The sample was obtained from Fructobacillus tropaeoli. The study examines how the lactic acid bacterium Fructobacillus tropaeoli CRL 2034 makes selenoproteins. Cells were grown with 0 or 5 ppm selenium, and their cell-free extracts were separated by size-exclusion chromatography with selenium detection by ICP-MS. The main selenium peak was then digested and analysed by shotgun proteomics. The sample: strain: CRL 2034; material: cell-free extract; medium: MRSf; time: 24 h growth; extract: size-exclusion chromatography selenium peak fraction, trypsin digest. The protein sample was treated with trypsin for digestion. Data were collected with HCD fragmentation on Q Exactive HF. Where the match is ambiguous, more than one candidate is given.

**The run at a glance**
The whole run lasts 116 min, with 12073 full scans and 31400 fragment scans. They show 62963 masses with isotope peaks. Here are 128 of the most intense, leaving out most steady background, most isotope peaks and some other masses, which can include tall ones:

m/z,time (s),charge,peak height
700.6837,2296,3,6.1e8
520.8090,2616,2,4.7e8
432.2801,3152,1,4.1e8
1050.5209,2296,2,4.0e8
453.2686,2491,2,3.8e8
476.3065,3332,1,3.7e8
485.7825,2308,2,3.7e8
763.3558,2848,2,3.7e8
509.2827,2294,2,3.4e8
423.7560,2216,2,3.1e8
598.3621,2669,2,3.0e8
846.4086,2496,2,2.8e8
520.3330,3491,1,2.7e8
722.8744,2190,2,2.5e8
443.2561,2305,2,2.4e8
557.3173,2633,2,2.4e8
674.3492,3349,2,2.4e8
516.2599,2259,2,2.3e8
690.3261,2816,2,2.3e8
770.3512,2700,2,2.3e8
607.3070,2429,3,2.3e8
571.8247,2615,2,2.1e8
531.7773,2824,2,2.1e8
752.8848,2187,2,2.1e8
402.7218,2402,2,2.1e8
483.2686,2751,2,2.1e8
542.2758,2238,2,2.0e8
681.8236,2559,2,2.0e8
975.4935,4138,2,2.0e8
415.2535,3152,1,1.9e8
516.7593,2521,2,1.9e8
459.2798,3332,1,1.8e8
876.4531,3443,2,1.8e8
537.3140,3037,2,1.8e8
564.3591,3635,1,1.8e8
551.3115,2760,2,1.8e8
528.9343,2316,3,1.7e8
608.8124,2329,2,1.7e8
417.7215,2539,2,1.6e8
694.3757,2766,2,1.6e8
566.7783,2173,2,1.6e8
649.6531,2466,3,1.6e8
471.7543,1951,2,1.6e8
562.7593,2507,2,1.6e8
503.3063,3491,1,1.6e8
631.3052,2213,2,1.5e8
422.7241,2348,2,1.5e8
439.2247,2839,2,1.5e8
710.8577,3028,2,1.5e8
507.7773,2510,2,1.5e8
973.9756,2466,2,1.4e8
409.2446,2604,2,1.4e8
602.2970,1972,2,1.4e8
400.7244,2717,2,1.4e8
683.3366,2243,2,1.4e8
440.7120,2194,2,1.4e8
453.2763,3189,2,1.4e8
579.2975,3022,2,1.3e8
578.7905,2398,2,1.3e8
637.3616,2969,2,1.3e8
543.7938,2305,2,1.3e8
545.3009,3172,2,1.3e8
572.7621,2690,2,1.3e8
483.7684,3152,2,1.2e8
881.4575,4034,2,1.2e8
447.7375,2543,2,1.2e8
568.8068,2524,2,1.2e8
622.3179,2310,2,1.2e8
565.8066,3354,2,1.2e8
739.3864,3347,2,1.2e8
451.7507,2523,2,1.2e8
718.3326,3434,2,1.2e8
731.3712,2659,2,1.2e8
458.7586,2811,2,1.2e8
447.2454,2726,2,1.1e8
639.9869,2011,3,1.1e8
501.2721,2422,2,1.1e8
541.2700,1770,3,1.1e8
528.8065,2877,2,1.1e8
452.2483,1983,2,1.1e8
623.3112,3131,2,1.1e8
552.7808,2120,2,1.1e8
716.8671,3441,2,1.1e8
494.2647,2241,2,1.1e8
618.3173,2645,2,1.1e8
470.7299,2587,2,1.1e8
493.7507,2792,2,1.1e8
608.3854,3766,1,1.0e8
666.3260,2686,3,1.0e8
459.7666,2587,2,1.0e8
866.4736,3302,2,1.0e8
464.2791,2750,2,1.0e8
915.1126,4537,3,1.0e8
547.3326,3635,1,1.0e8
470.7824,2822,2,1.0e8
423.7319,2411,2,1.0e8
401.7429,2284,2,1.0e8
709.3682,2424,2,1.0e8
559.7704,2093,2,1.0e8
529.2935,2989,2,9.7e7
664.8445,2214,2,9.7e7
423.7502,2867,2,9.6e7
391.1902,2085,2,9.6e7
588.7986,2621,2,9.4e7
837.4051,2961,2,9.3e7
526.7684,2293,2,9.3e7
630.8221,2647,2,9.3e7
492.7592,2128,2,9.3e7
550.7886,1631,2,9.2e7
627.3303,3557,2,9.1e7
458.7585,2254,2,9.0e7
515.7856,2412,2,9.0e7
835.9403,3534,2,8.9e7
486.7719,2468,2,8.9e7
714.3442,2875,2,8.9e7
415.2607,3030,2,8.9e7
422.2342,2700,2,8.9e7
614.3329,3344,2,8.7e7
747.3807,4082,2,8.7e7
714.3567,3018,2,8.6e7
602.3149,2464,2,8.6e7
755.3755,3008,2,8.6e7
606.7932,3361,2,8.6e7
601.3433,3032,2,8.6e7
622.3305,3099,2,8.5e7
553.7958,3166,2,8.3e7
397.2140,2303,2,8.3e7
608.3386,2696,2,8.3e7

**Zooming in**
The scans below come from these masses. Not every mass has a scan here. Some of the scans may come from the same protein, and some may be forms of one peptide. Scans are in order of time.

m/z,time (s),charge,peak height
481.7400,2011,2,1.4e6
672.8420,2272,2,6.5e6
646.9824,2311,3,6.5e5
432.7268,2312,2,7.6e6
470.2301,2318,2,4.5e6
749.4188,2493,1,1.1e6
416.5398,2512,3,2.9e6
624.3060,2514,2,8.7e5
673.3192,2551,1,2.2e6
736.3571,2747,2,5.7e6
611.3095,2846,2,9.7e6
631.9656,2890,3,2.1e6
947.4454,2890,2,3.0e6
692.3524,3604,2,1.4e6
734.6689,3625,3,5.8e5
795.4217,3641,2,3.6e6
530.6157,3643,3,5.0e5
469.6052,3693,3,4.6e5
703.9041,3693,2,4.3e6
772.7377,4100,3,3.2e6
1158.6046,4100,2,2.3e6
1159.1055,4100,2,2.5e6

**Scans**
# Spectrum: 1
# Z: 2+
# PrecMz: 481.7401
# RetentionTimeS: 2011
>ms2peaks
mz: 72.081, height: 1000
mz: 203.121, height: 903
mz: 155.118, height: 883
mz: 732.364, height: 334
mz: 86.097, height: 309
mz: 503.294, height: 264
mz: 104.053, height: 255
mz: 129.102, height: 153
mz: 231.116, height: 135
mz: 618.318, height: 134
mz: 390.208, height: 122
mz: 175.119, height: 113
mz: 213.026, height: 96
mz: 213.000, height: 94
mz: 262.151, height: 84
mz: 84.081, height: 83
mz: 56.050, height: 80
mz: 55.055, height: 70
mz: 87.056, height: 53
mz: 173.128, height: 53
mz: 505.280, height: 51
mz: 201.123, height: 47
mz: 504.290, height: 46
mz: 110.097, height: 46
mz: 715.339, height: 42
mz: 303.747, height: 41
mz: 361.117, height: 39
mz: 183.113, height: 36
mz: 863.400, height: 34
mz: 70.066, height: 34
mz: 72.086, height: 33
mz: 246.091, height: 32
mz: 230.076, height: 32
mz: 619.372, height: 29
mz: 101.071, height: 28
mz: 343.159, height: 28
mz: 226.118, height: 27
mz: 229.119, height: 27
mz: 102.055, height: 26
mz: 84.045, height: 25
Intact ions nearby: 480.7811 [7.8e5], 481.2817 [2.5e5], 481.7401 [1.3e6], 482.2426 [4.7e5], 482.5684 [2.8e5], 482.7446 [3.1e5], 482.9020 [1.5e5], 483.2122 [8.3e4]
Suggested sequence: VMNDLQSR
Certainty: 0.99
Alternatives: none
Assignments: 175.119 is y1, 262.151 is y2, 390.208 is y3, 503.294 is y4, 618.318 is y5, 732.364 is y6, 863.400 is y7, 231.116 is b2, 715.339 is y6-NH3, 203.121 is a2, 201.123 is int. DL-CO, 229.119 is int. DL, 230.076 is int. ND, 246.091 is int. MN, 343.159 is int. NDL, 361.117 is int. MND, 72.081 is imm V, 84.045 is imm Q-NH3, 86.097 is imm L/I, 87.056 is imm N, 101.071 is imm Q, 104.053 is imm M

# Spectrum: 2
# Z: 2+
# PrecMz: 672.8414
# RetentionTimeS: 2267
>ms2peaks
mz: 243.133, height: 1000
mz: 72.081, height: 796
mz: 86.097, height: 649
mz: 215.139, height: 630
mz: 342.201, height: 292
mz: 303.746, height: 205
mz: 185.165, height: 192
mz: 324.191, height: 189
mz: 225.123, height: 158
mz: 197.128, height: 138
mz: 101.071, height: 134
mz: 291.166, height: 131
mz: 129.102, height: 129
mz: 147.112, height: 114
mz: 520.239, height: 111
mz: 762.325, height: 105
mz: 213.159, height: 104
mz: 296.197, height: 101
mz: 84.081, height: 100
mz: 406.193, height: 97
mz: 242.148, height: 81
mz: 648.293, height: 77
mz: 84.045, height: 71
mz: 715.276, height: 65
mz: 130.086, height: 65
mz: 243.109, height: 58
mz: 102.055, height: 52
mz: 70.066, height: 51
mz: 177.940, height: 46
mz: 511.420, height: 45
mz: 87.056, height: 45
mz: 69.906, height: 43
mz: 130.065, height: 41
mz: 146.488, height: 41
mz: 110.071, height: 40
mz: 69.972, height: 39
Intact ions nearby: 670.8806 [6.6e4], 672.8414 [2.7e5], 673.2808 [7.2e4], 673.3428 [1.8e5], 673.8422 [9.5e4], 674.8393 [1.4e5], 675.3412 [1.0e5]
Suggested sequence: ELVLQNQNDGSK
Certainty: 0.99
Alternatives: none
Assignments: 147.112 is y1, 291.166 is y3, 406.193 is y4, 520.239 is y5, 648.293 is y6, 243.133 is b2, 342.201 is b3, 129.102 is y1-H2O, 130.086 is y1-NH3, 225.123 is b2-H2O, 324.191 is b3-H2O, 102.055 is a1, 215.139 is a2, 185.165 is int. LV-CO, 213.159 is int. LV, 242.148 is int. LQ, 243.109 is int. QN, 72.081 is imm V, 84.045 is imm E-H2O, 84.081 is imm K-NH3, 86.097 is imm L/I, 87.056 is imm N, 101.071 is imm Q

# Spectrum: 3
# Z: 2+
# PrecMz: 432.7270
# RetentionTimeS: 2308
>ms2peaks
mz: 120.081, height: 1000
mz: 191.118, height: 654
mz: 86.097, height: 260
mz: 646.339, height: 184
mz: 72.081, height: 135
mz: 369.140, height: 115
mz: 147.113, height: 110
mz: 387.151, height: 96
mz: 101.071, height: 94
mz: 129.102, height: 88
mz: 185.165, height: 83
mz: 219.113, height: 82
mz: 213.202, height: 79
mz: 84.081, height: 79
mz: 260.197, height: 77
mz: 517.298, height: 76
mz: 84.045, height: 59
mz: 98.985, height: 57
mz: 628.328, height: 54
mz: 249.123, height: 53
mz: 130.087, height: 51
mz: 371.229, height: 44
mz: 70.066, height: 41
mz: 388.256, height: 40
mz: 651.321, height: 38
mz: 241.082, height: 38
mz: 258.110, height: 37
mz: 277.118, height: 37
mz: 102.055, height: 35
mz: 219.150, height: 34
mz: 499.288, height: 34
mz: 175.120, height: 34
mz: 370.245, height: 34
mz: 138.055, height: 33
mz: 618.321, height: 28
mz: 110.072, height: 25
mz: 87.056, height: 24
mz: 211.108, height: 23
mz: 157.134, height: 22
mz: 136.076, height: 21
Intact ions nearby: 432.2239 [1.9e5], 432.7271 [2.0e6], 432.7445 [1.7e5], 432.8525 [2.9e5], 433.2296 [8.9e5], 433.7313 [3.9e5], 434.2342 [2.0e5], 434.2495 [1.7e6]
Suggested sequence: AFEEQLK
Certainty: 0.99
Alternatives: none
Assignments: 147.113 is y1, 260.197 is y2, 388.256 is y3, 517.298 is y4, 646.339 is y5, 219.113 is b2, 129.102 is y1-H2O, 130.087 is y1-NH3, 370.245 is y3-H2O, 371.229 is y3-NH3, 499.288 is y4-H2O, 628.328 is y5-H2O, 191.118 is a2, 249.123 is int. FE-CO, 258.110 is int. EQ, 277.118 is int. FE, 369.140 is int. EEQ-H2O, 387.151 is int. EEQ, 84.045 is imm E-H2O, 84.081 is imm K-NH3, 86.097 is imm L/I, 101.071 is imm Q, 102.055 is imm E, 120.081 is imm F

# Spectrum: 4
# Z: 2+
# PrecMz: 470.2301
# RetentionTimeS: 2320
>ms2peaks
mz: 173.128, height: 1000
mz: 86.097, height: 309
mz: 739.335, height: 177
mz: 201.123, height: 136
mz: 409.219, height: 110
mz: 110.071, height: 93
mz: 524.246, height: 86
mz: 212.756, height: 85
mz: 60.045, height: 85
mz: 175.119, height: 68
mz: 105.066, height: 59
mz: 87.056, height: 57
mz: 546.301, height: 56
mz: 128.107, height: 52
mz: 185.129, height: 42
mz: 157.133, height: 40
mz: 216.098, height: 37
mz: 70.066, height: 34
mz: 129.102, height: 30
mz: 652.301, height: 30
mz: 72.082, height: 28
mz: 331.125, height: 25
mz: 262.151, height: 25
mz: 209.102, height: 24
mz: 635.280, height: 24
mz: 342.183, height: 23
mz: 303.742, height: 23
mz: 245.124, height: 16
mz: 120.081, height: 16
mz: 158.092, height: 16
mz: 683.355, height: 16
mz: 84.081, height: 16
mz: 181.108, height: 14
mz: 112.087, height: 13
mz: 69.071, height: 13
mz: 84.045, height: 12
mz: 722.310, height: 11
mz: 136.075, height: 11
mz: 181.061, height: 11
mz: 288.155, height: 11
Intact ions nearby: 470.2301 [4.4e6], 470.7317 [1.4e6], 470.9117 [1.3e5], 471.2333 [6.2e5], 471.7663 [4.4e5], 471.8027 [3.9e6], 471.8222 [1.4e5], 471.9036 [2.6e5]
Suggested sequence: SISQDFSR
Certainty: 0.99
Alternatives: none
Assignments: 175.119 is y1, 262.151 is y2, 409.219 is y3, 524.246 is y4, 652.301 is y5, 739.335 is y6, 201.123 is b2, 288.155 is b3, 158.092 is y1-NH3, 245.124 is y2-NH3, 635.280 is y5-NH3, 722.310 is y6-NH3, 60.045 is a1, 173.128 is a2, 216.098 is int. SQ, 331.125 is int. SQD, 84.045 is imm Q-NH3, 86.097 is imm L/I, 112.087 is imm R-NH3, 120.081 is imm F

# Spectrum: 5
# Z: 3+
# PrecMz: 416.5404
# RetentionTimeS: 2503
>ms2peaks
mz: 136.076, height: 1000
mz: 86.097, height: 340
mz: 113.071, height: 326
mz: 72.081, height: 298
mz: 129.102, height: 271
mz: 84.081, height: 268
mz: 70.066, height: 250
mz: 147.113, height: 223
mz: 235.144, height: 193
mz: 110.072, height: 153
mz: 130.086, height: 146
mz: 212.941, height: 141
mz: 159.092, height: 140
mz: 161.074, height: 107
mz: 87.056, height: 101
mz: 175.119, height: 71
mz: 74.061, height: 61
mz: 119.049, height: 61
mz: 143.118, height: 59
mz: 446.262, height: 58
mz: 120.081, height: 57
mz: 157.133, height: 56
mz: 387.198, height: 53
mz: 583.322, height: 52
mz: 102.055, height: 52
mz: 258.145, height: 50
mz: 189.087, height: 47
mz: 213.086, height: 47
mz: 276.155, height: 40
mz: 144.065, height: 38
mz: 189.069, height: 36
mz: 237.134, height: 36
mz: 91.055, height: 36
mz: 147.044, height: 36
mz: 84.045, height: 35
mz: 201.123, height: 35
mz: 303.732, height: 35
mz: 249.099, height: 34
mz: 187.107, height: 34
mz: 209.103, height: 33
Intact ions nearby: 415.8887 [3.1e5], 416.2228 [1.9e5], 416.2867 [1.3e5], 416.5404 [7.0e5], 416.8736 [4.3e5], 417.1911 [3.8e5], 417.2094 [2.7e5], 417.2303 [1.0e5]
Suggested sequence: YVDTWHAVEK
Certainty: 0.90
Alternatives: none
Assignments: 147.113 is y1, 74.061 is y1^2, 276.155 is y2, 446.262 is y4, 583.322 is y5, 129.102 is y1-H2O, 130.086 is y1-NH3, 258.145 is y2-H2O, 235.144 is a2, 209.103 is int. HA, 72.081 is imm V, 84.045 is imm E-H2O, 84.081 is imm K-NH3, 102.055 is imm E, 110.072 is imm H, 136.076 is imm Y, 159.092 is imm W

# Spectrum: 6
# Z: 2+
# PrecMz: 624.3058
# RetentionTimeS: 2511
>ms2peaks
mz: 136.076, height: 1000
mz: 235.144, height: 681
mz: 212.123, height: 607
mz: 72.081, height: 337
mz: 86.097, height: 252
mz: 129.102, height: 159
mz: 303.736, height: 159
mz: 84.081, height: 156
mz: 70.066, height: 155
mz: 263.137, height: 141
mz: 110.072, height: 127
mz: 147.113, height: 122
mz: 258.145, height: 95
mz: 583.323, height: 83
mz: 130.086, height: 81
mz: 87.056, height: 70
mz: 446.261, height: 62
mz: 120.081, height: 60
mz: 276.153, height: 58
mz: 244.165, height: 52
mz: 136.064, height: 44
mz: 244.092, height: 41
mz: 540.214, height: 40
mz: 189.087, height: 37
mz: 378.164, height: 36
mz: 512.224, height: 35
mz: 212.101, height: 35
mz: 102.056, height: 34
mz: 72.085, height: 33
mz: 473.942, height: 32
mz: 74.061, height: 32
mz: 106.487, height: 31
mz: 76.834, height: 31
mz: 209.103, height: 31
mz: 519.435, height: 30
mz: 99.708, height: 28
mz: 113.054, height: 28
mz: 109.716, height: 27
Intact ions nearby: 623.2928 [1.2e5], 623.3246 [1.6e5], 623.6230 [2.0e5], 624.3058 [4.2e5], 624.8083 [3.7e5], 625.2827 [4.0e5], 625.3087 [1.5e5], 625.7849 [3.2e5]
Same neutral mass as scan 5, in a different charge state and at about the same time. The peaks in common include scan 5's y1, y2, y4 and y5.
Suggested sequence: YVDTWHAVEK
Certainty: 0.99
Alternatives: none
Assignments: 147.113 is y1, 276.153 is y2, 446.261 is y4, 583.323 is y5, 263.137 is b2, 378.164 is b3, 129.102 is y1-H2O, 130.086 is y1-NH3, 258.145 is y2-H2O, 235.144 is a2, 209.103 is int. HA, 72.081 is imm V, 74.061 is imm T, 84.081 is imm K-NH3, 102.056 is imm E, 110.072 is imm H, 136.076 is imm Y

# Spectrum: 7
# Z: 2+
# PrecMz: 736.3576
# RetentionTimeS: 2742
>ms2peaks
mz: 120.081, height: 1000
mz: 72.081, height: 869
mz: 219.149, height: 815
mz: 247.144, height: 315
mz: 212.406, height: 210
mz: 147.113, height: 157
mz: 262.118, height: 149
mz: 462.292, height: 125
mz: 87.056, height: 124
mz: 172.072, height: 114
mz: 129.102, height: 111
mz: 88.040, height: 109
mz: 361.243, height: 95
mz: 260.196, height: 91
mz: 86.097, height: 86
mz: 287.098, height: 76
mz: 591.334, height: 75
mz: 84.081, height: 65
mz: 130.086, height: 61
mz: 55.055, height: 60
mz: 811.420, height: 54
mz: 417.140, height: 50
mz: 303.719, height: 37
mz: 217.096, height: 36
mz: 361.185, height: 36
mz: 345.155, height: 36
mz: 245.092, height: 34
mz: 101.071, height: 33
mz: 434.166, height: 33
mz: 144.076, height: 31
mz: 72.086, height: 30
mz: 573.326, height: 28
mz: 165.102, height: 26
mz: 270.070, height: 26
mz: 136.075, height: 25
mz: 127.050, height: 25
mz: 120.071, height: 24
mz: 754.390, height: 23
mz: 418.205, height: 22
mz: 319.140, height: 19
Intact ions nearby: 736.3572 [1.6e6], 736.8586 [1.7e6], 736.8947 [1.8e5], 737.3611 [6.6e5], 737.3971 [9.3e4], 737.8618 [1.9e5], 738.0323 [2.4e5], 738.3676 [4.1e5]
Suggested sequence: VFNGDQGYETTLK
Certainty: 0.99
Alternatives: none
Assignments: 147.113 is y1, 260.196 is y2, 361.243 is y3, 462.292 is y4, 591.334 is y5, 754.390 is y6, 811.420 is y7, 247.144 is b2, 361.185 is b3, 418.205 is b4, 129.102 is y1-H2O, 130.086 is y1-NH3, 573.326 is y5-H2O, 219.149 is a2, 144.076 is int. NG-CO, 172.072 is int. NG, 262.118 is int. FN, 287.098 is int. NGD, 319.140 is int. FNG, 434.166 is int. FNGD, 72.081 is imm V, 84.081 is imm K-NH3, 86.097 is imm L/I, 87.056 is imm N, 88.040 is imm D, 101.071 is imm Q, 120.081 is imm F, 136.075 is imm Y

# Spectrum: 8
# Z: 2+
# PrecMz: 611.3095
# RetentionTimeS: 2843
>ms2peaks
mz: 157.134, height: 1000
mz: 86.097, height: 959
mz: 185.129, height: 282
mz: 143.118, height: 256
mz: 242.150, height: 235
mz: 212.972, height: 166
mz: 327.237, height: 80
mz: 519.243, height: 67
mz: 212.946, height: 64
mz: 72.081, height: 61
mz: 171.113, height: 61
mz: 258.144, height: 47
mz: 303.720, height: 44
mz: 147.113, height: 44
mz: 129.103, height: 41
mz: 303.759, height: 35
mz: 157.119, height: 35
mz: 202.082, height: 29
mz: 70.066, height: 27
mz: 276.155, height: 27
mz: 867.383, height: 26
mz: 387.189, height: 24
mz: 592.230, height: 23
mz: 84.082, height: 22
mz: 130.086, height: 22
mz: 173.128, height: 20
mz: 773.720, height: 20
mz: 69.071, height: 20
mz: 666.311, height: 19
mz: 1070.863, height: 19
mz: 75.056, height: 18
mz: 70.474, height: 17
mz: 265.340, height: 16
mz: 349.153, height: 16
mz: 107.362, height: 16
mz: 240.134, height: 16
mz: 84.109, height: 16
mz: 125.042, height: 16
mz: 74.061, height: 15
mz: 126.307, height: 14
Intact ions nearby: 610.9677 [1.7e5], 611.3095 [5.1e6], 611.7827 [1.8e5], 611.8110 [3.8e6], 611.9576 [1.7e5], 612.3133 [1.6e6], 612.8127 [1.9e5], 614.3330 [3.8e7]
Suggested sequence: AIGISNFNEEK
Certainty: 0.99
Alternatives: none
Assignments: 147.113 is y1, 276.155 is y2, 519.243 is y4, 666.311 is y5, 867.383 is y7, 185.129 is b2, 242.150 is b3, 129.103 is y1-H2O, 130.086 is y1-NH3, 258.144 is y2-H2O, 387.189 is y3-H2O, 157.134 is a2, 143.118 is int. IG-CO, 171.113 is int. IG, 202.082 is int. SN, 349.153 is int. SNF, 84.082 is imm K-NH3, 86.097 is imm L/I

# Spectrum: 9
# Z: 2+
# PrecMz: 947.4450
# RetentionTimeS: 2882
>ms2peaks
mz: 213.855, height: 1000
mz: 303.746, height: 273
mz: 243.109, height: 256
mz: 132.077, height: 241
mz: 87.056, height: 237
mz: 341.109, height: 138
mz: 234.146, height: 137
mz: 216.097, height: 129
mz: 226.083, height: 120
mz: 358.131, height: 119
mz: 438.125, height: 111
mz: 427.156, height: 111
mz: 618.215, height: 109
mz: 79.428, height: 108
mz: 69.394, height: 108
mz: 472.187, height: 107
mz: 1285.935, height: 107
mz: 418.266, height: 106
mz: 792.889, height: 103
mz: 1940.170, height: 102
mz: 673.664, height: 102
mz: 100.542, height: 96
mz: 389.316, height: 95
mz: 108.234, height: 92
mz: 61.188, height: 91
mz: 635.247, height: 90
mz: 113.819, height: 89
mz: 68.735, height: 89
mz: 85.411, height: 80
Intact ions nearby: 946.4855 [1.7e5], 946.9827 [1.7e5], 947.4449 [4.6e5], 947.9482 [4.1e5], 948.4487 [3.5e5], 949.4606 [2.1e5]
Suggested sequence: NQDNYPTIQADSEALSK
Certainty: 0.90
Alternatives: none
Assignments: 234.146 is y2, 418.266 is y4, 243.109 is b2, 358.131 is b3, 472.187 is b4, 635.247 is b5, 226.083 is b2-NH3, 341.109 is b3-NH3, 618.215 is b5-NH3, 87.056 is a1

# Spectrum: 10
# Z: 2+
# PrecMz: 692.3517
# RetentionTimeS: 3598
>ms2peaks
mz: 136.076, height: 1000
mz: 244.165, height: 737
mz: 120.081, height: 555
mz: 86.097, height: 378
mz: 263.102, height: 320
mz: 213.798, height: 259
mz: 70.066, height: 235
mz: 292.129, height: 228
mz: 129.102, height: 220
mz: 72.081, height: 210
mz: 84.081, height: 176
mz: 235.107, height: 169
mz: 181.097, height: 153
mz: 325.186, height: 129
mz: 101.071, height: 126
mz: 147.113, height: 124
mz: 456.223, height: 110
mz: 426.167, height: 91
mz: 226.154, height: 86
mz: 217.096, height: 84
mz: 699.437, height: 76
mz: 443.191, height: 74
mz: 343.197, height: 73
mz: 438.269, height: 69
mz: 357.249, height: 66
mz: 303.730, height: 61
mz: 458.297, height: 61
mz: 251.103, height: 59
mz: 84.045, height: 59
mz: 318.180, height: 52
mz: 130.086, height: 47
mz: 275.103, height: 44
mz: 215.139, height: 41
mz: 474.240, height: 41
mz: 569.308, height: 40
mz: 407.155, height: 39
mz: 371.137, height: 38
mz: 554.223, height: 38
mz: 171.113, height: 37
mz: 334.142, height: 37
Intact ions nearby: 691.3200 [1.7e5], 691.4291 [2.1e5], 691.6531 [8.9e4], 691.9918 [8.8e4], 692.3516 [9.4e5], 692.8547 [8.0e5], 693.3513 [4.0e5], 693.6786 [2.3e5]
Suggested sequence: FDYQMGAITIPK
Certainty: 0.99
Alternatives: none
Assignments: 147.113 is y1, 244.165 is y2, 357.249 is y3, 458.297 is y4, 699.437 is y7, 263.102 is b2, 426.167 is b3, 554.223 is b4, 129.102 is y1-H2O, 130.086 is y1-NH3, 226.154 is y2-H2O, 235.107 is a2, 215.139 is int. IT, 292.129 is int. YQ, 343.197 is int. GAIT, 407.155 is int. DYQ, 70.066 is imm P, 84.045 is imm Q-NH3, 84.081 is imm K-NH3, 86.097 is imm L/I, 101.071 is imm Q, 120.081 is imm F, 136.076 is imm Y

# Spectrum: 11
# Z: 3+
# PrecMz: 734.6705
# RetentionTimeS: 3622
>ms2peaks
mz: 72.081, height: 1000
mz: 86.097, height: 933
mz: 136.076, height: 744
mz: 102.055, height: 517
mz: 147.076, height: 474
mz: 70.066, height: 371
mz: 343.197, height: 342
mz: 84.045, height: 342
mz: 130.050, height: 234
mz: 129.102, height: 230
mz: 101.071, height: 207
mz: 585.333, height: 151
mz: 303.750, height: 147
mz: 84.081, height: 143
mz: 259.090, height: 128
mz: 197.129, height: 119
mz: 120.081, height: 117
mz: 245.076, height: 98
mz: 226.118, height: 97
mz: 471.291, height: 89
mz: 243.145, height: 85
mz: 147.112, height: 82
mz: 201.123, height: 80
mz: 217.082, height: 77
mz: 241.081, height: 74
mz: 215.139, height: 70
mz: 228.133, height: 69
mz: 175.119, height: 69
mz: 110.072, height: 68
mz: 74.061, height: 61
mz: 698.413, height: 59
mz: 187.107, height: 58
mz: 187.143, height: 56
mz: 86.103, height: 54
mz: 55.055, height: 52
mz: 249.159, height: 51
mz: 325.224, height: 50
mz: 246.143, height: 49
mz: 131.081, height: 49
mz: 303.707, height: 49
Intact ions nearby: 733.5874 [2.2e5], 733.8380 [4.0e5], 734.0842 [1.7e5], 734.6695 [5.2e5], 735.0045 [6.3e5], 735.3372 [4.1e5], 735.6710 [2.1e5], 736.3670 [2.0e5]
Suggested sequence: DEVSHWDDVEEYLNKPVQ
Certainty: 0.90
Alternatives: none
Assignments: 147.076 is y1, 246.143 is y2, 343.197 is y3, 471.291 is y4, 585.333 is y5, 698.413 is y6, 245.076 is b2, 130.050 is y1-NH3, 228.133 is y2-H2O, 217.082 is a2, 187.107 is int. VS, 197.129 is int. PV, 241.081 is int. EE-H2O, 243.145 is int. NK, 259.090 is int. EE, 325.224 is int. KPV, 70.066 is imm P, 72.081 is imm V, 84.045 is imm E-H2O, 84.081 is imm K-NH3, 86.097 is imm L/I, 101.071 is imm Q, 102.055 is imm E, 110.072 is imm H, 136.076 is imm Y

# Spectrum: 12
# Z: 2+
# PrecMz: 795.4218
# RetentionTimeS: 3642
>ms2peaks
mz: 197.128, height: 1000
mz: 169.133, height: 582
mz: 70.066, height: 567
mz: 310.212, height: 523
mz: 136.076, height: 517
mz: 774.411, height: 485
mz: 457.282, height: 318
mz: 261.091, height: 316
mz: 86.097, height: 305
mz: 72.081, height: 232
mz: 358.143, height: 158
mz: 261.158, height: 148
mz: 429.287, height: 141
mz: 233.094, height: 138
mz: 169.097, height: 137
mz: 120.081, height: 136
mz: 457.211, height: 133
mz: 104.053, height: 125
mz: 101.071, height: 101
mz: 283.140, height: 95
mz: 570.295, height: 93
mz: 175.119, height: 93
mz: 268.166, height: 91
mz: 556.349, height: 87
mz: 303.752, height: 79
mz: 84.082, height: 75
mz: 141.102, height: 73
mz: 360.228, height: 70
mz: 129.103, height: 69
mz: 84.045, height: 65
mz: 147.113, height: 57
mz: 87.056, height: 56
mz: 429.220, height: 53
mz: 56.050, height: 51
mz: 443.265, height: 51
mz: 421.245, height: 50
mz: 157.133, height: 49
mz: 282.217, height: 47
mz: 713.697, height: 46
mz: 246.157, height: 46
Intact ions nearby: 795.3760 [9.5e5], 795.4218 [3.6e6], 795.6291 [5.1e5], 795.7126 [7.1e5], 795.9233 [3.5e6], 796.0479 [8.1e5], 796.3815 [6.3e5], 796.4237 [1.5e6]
Suggested sequence: MEPVIFVPGSSATVR
Certainty: 0.90
Alternatives: none
Assignments: 175.119 is y1, 774.411 is y8, 261.091 is b2, 358.143 is b3, 457.211 is b4, 570.295 is b5, 233.094 is a2, 310.212 is int. PVI, 360.228 is int. VIF, 457.282 is int. PVIF, 556.349 is int. PVIFV, 70.066 is imm P, 72.081 is imm V, 84.045 is imm E-H2O, 86.097 is imm L/I, 104.053 is imm M, 120.081 is imm F

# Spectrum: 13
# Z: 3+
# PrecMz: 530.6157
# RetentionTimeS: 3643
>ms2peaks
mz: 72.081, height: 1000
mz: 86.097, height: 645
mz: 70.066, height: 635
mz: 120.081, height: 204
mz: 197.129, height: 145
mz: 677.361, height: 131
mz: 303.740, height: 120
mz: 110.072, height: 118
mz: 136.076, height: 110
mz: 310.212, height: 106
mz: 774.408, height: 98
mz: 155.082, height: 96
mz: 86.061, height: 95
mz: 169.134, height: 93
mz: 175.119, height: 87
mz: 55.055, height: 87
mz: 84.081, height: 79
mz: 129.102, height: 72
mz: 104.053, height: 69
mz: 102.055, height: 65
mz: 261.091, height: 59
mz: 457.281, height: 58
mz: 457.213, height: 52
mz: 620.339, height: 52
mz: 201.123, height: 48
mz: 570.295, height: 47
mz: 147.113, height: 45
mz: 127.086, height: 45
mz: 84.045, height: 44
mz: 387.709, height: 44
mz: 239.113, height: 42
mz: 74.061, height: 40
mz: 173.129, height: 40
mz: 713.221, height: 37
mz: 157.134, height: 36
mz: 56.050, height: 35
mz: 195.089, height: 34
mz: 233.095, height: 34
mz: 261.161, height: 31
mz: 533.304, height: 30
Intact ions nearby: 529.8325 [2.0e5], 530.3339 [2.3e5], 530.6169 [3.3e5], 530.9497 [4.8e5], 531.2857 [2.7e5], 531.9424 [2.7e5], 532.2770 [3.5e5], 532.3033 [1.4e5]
The same neutral mass as scan 12, in a different charge state and at about the same time. Shared peaks include that scan's b2, b4, b5, y1 and y8.
Suggested sequence: MEPVIFVPGSSATVR
Certainty: 0.99
Alternatives: none
Assignments: 175.119 is y1, 533.304 is y5, 620.339 is y6, 677.361 is y7, 774.408 is y8, 387.709 is y8^2, 261.091 is b2, 457.213 is b4, 570.295 is b5, 233.095 is a2, 127.086 is int. PG-CO, 155.082 is int. PG, 169.134 is int. PV-CO, 173.129 is int. TV-CO, 197.129 is int. PV, 201.123 is int. TV, 261.161 is int. IF, 310.212 is int. PVI, 457.281 is int. PVIF, 70.066 is imm P, 72.081 is imm V, 74.061 is imm T, 84.045 is imm E-H2O, 86.097 is imm L/I, 102.055 is imm E, 104.053 is imm M, 120.081 is imm F

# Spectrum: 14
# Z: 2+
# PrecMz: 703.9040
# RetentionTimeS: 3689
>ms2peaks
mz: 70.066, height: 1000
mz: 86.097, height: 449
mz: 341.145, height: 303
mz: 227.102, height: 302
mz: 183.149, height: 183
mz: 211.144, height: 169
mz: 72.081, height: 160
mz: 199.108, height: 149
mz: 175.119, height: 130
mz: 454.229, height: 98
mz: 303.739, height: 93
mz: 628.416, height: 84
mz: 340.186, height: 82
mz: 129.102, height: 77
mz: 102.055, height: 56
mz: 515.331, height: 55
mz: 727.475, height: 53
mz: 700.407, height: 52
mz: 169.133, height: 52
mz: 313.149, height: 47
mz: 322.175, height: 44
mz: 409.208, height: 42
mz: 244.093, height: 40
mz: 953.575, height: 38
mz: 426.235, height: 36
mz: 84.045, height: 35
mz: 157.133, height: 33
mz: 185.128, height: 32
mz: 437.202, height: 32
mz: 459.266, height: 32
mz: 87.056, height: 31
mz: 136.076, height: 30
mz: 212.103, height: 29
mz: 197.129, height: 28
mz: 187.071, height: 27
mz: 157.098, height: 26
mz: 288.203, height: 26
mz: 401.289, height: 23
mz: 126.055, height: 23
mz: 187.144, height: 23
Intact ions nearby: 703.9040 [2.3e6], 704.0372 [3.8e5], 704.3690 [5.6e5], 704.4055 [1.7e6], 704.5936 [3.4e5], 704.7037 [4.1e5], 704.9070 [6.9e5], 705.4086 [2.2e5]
Suggested sequence: LPENPEVINLIR
Certainty: 0.99
Alternatives: none
Assignments: 175.119 is y1, 288.203 is y2, 401.289 is y3, 515.331 is y4, 628.416 is y5, 727.475 is y6, 953.575 is y8, 211.144 is b2, 340.186 is b3, 454.229 is b4, 322.175 is b3-H2O, 437.202 is b4-NH3, 183.149 is a2, 426.235 is a4, 199.108 is int. PE-CO, 212.103 is int. NP, 227.102 is int. PE, 244.093 is int. EN, 341.145 is int. PEN, 70.066 is imm P, 72.081 is imm V, 84.045 is imm E-H2O, 86.097 is imm L/I, 87.056 is imm N, 102.055 is imm E

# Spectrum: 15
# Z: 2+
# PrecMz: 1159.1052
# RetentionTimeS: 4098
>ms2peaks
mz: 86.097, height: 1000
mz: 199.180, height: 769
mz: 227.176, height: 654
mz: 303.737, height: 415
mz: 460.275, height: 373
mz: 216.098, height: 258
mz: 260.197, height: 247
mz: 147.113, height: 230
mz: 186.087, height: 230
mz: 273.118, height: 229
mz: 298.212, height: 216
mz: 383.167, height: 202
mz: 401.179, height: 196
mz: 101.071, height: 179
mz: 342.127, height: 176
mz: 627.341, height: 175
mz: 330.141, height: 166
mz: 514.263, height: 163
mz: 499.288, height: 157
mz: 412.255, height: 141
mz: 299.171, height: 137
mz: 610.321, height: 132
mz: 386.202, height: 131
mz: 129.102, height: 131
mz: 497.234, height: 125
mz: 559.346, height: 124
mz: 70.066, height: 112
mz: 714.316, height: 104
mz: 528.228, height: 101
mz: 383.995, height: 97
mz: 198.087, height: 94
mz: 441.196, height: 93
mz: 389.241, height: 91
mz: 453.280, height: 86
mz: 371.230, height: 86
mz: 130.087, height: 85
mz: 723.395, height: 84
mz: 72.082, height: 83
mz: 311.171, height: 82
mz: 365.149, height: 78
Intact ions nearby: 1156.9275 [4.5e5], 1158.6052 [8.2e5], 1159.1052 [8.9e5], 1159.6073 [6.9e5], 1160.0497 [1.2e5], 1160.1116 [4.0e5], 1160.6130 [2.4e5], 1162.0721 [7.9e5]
Suggested sequence: IIANSQIDDFVLSPDEVAEIK via the M+1 peak
Certainty: 0.99
Alternatives: none
Assignments: 147.113 is y1, 260.197 is y2, 389.241 is y3, 460.275 is y4, 559.346 is y5, 227.176 is b2, 298.212 is b3, 412.255 is b4, 499.288 is b5, 627.341 is b6, 129.102 is y1-H2O, 130.087 is y1-NH3, 371.230 is y3-H2O, 610.321 is b6-NH3, 723.395 is b7-NH3, 199.180 is a2, 186.087 is int. AN, 198.087 is int. SQ-H2O, 216.098 is int. SQ, 273.118 is int. ANS, 299.171 is int. IAN, 330.141 is int. NSQ, 342.127 is int. PDE, 386.202 is int. IANS, 401.179 is int. ANSQ, 441.196 is int. PDEV, 70.066 is imm P, 72.082 is imm V, 86.097 is imm L/I, 101.071 is imm Q

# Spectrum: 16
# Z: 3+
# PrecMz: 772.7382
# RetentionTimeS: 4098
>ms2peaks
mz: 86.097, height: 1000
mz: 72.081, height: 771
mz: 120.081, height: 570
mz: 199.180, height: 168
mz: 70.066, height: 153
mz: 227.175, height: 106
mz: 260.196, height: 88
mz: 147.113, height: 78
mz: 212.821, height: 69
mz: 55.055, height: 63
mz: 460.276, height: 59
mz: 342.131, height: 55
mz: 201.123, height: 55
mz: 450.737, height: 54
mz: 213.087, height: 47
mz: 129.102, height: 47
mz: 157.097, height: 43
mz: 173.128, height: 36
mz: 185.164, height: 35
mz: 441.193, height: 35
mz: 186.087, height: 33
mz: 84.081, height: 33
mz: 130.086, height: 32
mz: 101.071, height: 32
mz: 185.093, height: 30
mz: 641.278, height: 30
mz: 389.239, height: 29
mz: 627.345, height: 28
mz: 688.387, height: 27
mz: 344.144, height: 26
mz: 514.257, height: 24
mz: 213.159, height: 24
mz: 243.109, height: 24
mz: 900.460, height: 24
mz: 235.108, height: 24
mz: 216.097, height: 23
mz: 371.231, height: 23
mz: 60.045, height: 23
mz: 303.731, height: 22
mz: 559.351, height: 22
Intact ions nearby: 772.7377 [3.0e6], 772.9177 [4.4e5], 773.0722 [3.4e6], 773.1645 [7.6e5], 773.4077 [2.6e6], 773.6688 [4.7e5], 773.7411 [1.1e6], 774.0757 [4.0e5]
Suggested sequence: IIANSQIDDFVLSPDEVAEIK
Certainty: 0.90
Alternatives: none
Assignments: 147.113 is y1, 260.196 is y2, 389.239 is y3, 460.276 is y4, 688.387 is y6, 900.460 is y8, 450.737 is y8^2, 227.175 is b2, 627.345 is b6, 129.102 is y1-H2O, 130.086 is y1-NH3, 371.231 is y3-H2O, 199.180 is a2, 157.097 is int. SP-CO, 173.128 is int. LS-CO, 185.093 is int. SP, 185.164 is int. VL-CO, 186.087 is int. AN, 201.123 is int. LS, 213.087 is int. PD, 213.159 is int. VL, 216.097 is int. SQ, 342.131 is int. PDE, 344.144 is int. IDD, 641.278 is int. PDEVAE, 60.045 is imm S, 70.066 is imm P, 72.081 is imm V, 84.081 is imm K-NH3, 86.097 is imm L/I, 101.071 is imm Q, 120.081 is imm F

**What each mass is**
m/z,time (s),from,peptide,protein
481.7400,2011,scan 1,VMNDLQSR,Uncharacterized conserved protein with an alpha/beta hydrolase fold (A0ABN9YUK2)
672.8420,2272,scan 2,ELVLQNQNDGSK,Uncharacterized conserved protein with an alpha/beta hydrolase fold (A0ABN9YUK2)
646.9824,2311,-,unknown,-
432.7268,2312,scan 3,AFEEQLK,Related to diketogulonate reductase (ARA1) (A0ABM9MMY5)
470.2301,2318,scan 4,SISQDFSR,Uncharacterized conserved protein with an alpha/beta hydrolase fold (A0ABN9YUK2)
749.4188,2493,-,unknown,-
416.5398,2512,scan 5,YVDTWHAVEK,Related to diketogulonate reductase (ARA1) (A0ABM9MMY5)
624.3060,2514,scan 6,YVDTWHAVEK,Related to diketogulonate reductase (ARA1) (A0ABM9MMY5)
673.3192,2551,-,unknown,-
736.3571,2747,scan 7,VFNGDQGYETTLK,Related to diketogulonate reductase (ARA1) (A0ABM9MMY5)
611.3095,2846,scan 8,AIGISNFNEEK,Related to diketogulonate reductase (ARA1) (A0ABM9MMY5)
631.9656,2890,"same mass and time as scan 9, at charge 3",NQDNYPTIQADSEALSK,Uncharacterized conserved protein with an alpha/beta hydrolase fold (A0ABN9YUK2)
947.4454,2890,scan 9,NQDNYPTIQADSEALSK,Uncharacterized conserved protein with an alpha/beta hydrolase fold (A0ABN9YUK2)
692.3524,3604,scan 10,FDYQMGAITIPK,Related to diketogulonate reductase (ARA1) (A0ABM9MMY5)
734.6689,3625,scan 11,DEVSHWDDVEEYLNKPVQ,Related to diketogulonate reductase (ARA1) (A0ABM9MMY5)
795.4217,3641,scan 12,MEPVIFVPGSSATVR,Uncharacterized conserved protein with an alpha/beta hydrolase fold (A0ABN9YUK2)
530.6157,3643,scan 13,MEPVIFVPGSSATVR,Uncharacterized conserved protein with an alpha/beta hydrolase fold (A0ABN9YUK2)
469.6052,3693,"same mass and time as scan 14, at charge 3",LPENPEVINLIR,Uncharacterized conserved protein with an alpha/beta hydrolase fold (A0ABN9YUK2)
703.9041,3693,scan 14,LPENPEVINLIR,Uncharacterized conserved protein with an alpha/beta hydrolase fold (A0ABN9YUK2)
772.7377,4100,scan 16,IIANSQIDDFVLSPDEVAEIK,Related to diketogulonate reductase (ARA1) (A0ABM9MMY5)
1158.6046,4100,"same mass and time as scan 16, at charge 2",IIANSQIDDFVLSPDEVAEIK,Related to diketogulonate reductase (ARA1) (A0ABM9MMY5)
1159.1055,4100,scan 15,IIANSQIDDFVLSPDEVAEIK via the M+1 peak,Related to diketogulonate reductase (ARA1) (A0ABM9MMY5)

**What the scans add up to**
- Scans 1, 2, 4, 9, 12, 13 and 14: 6 peptides of Uncharacterized conserved protein with an alpha/beta hydrolase fold (R53137_KAKDMLNK_00779, A0ABN9YUK2). These scans cover residues 42-56, 110-134, 256-279 and 287-294 of its 294 residues.
- Scans 3, 5, 6, 7, 8, 10, 11, 15 and 16: 7 peptides of Related to diketogulonate reductase (ARA1) (R53137_KAKDMLNK_00177, A0ABM9MMY5). These scans cover residues 113-132, 152-161, 170-180, 254-265, 272-292 and 319-336 of its 336 residues.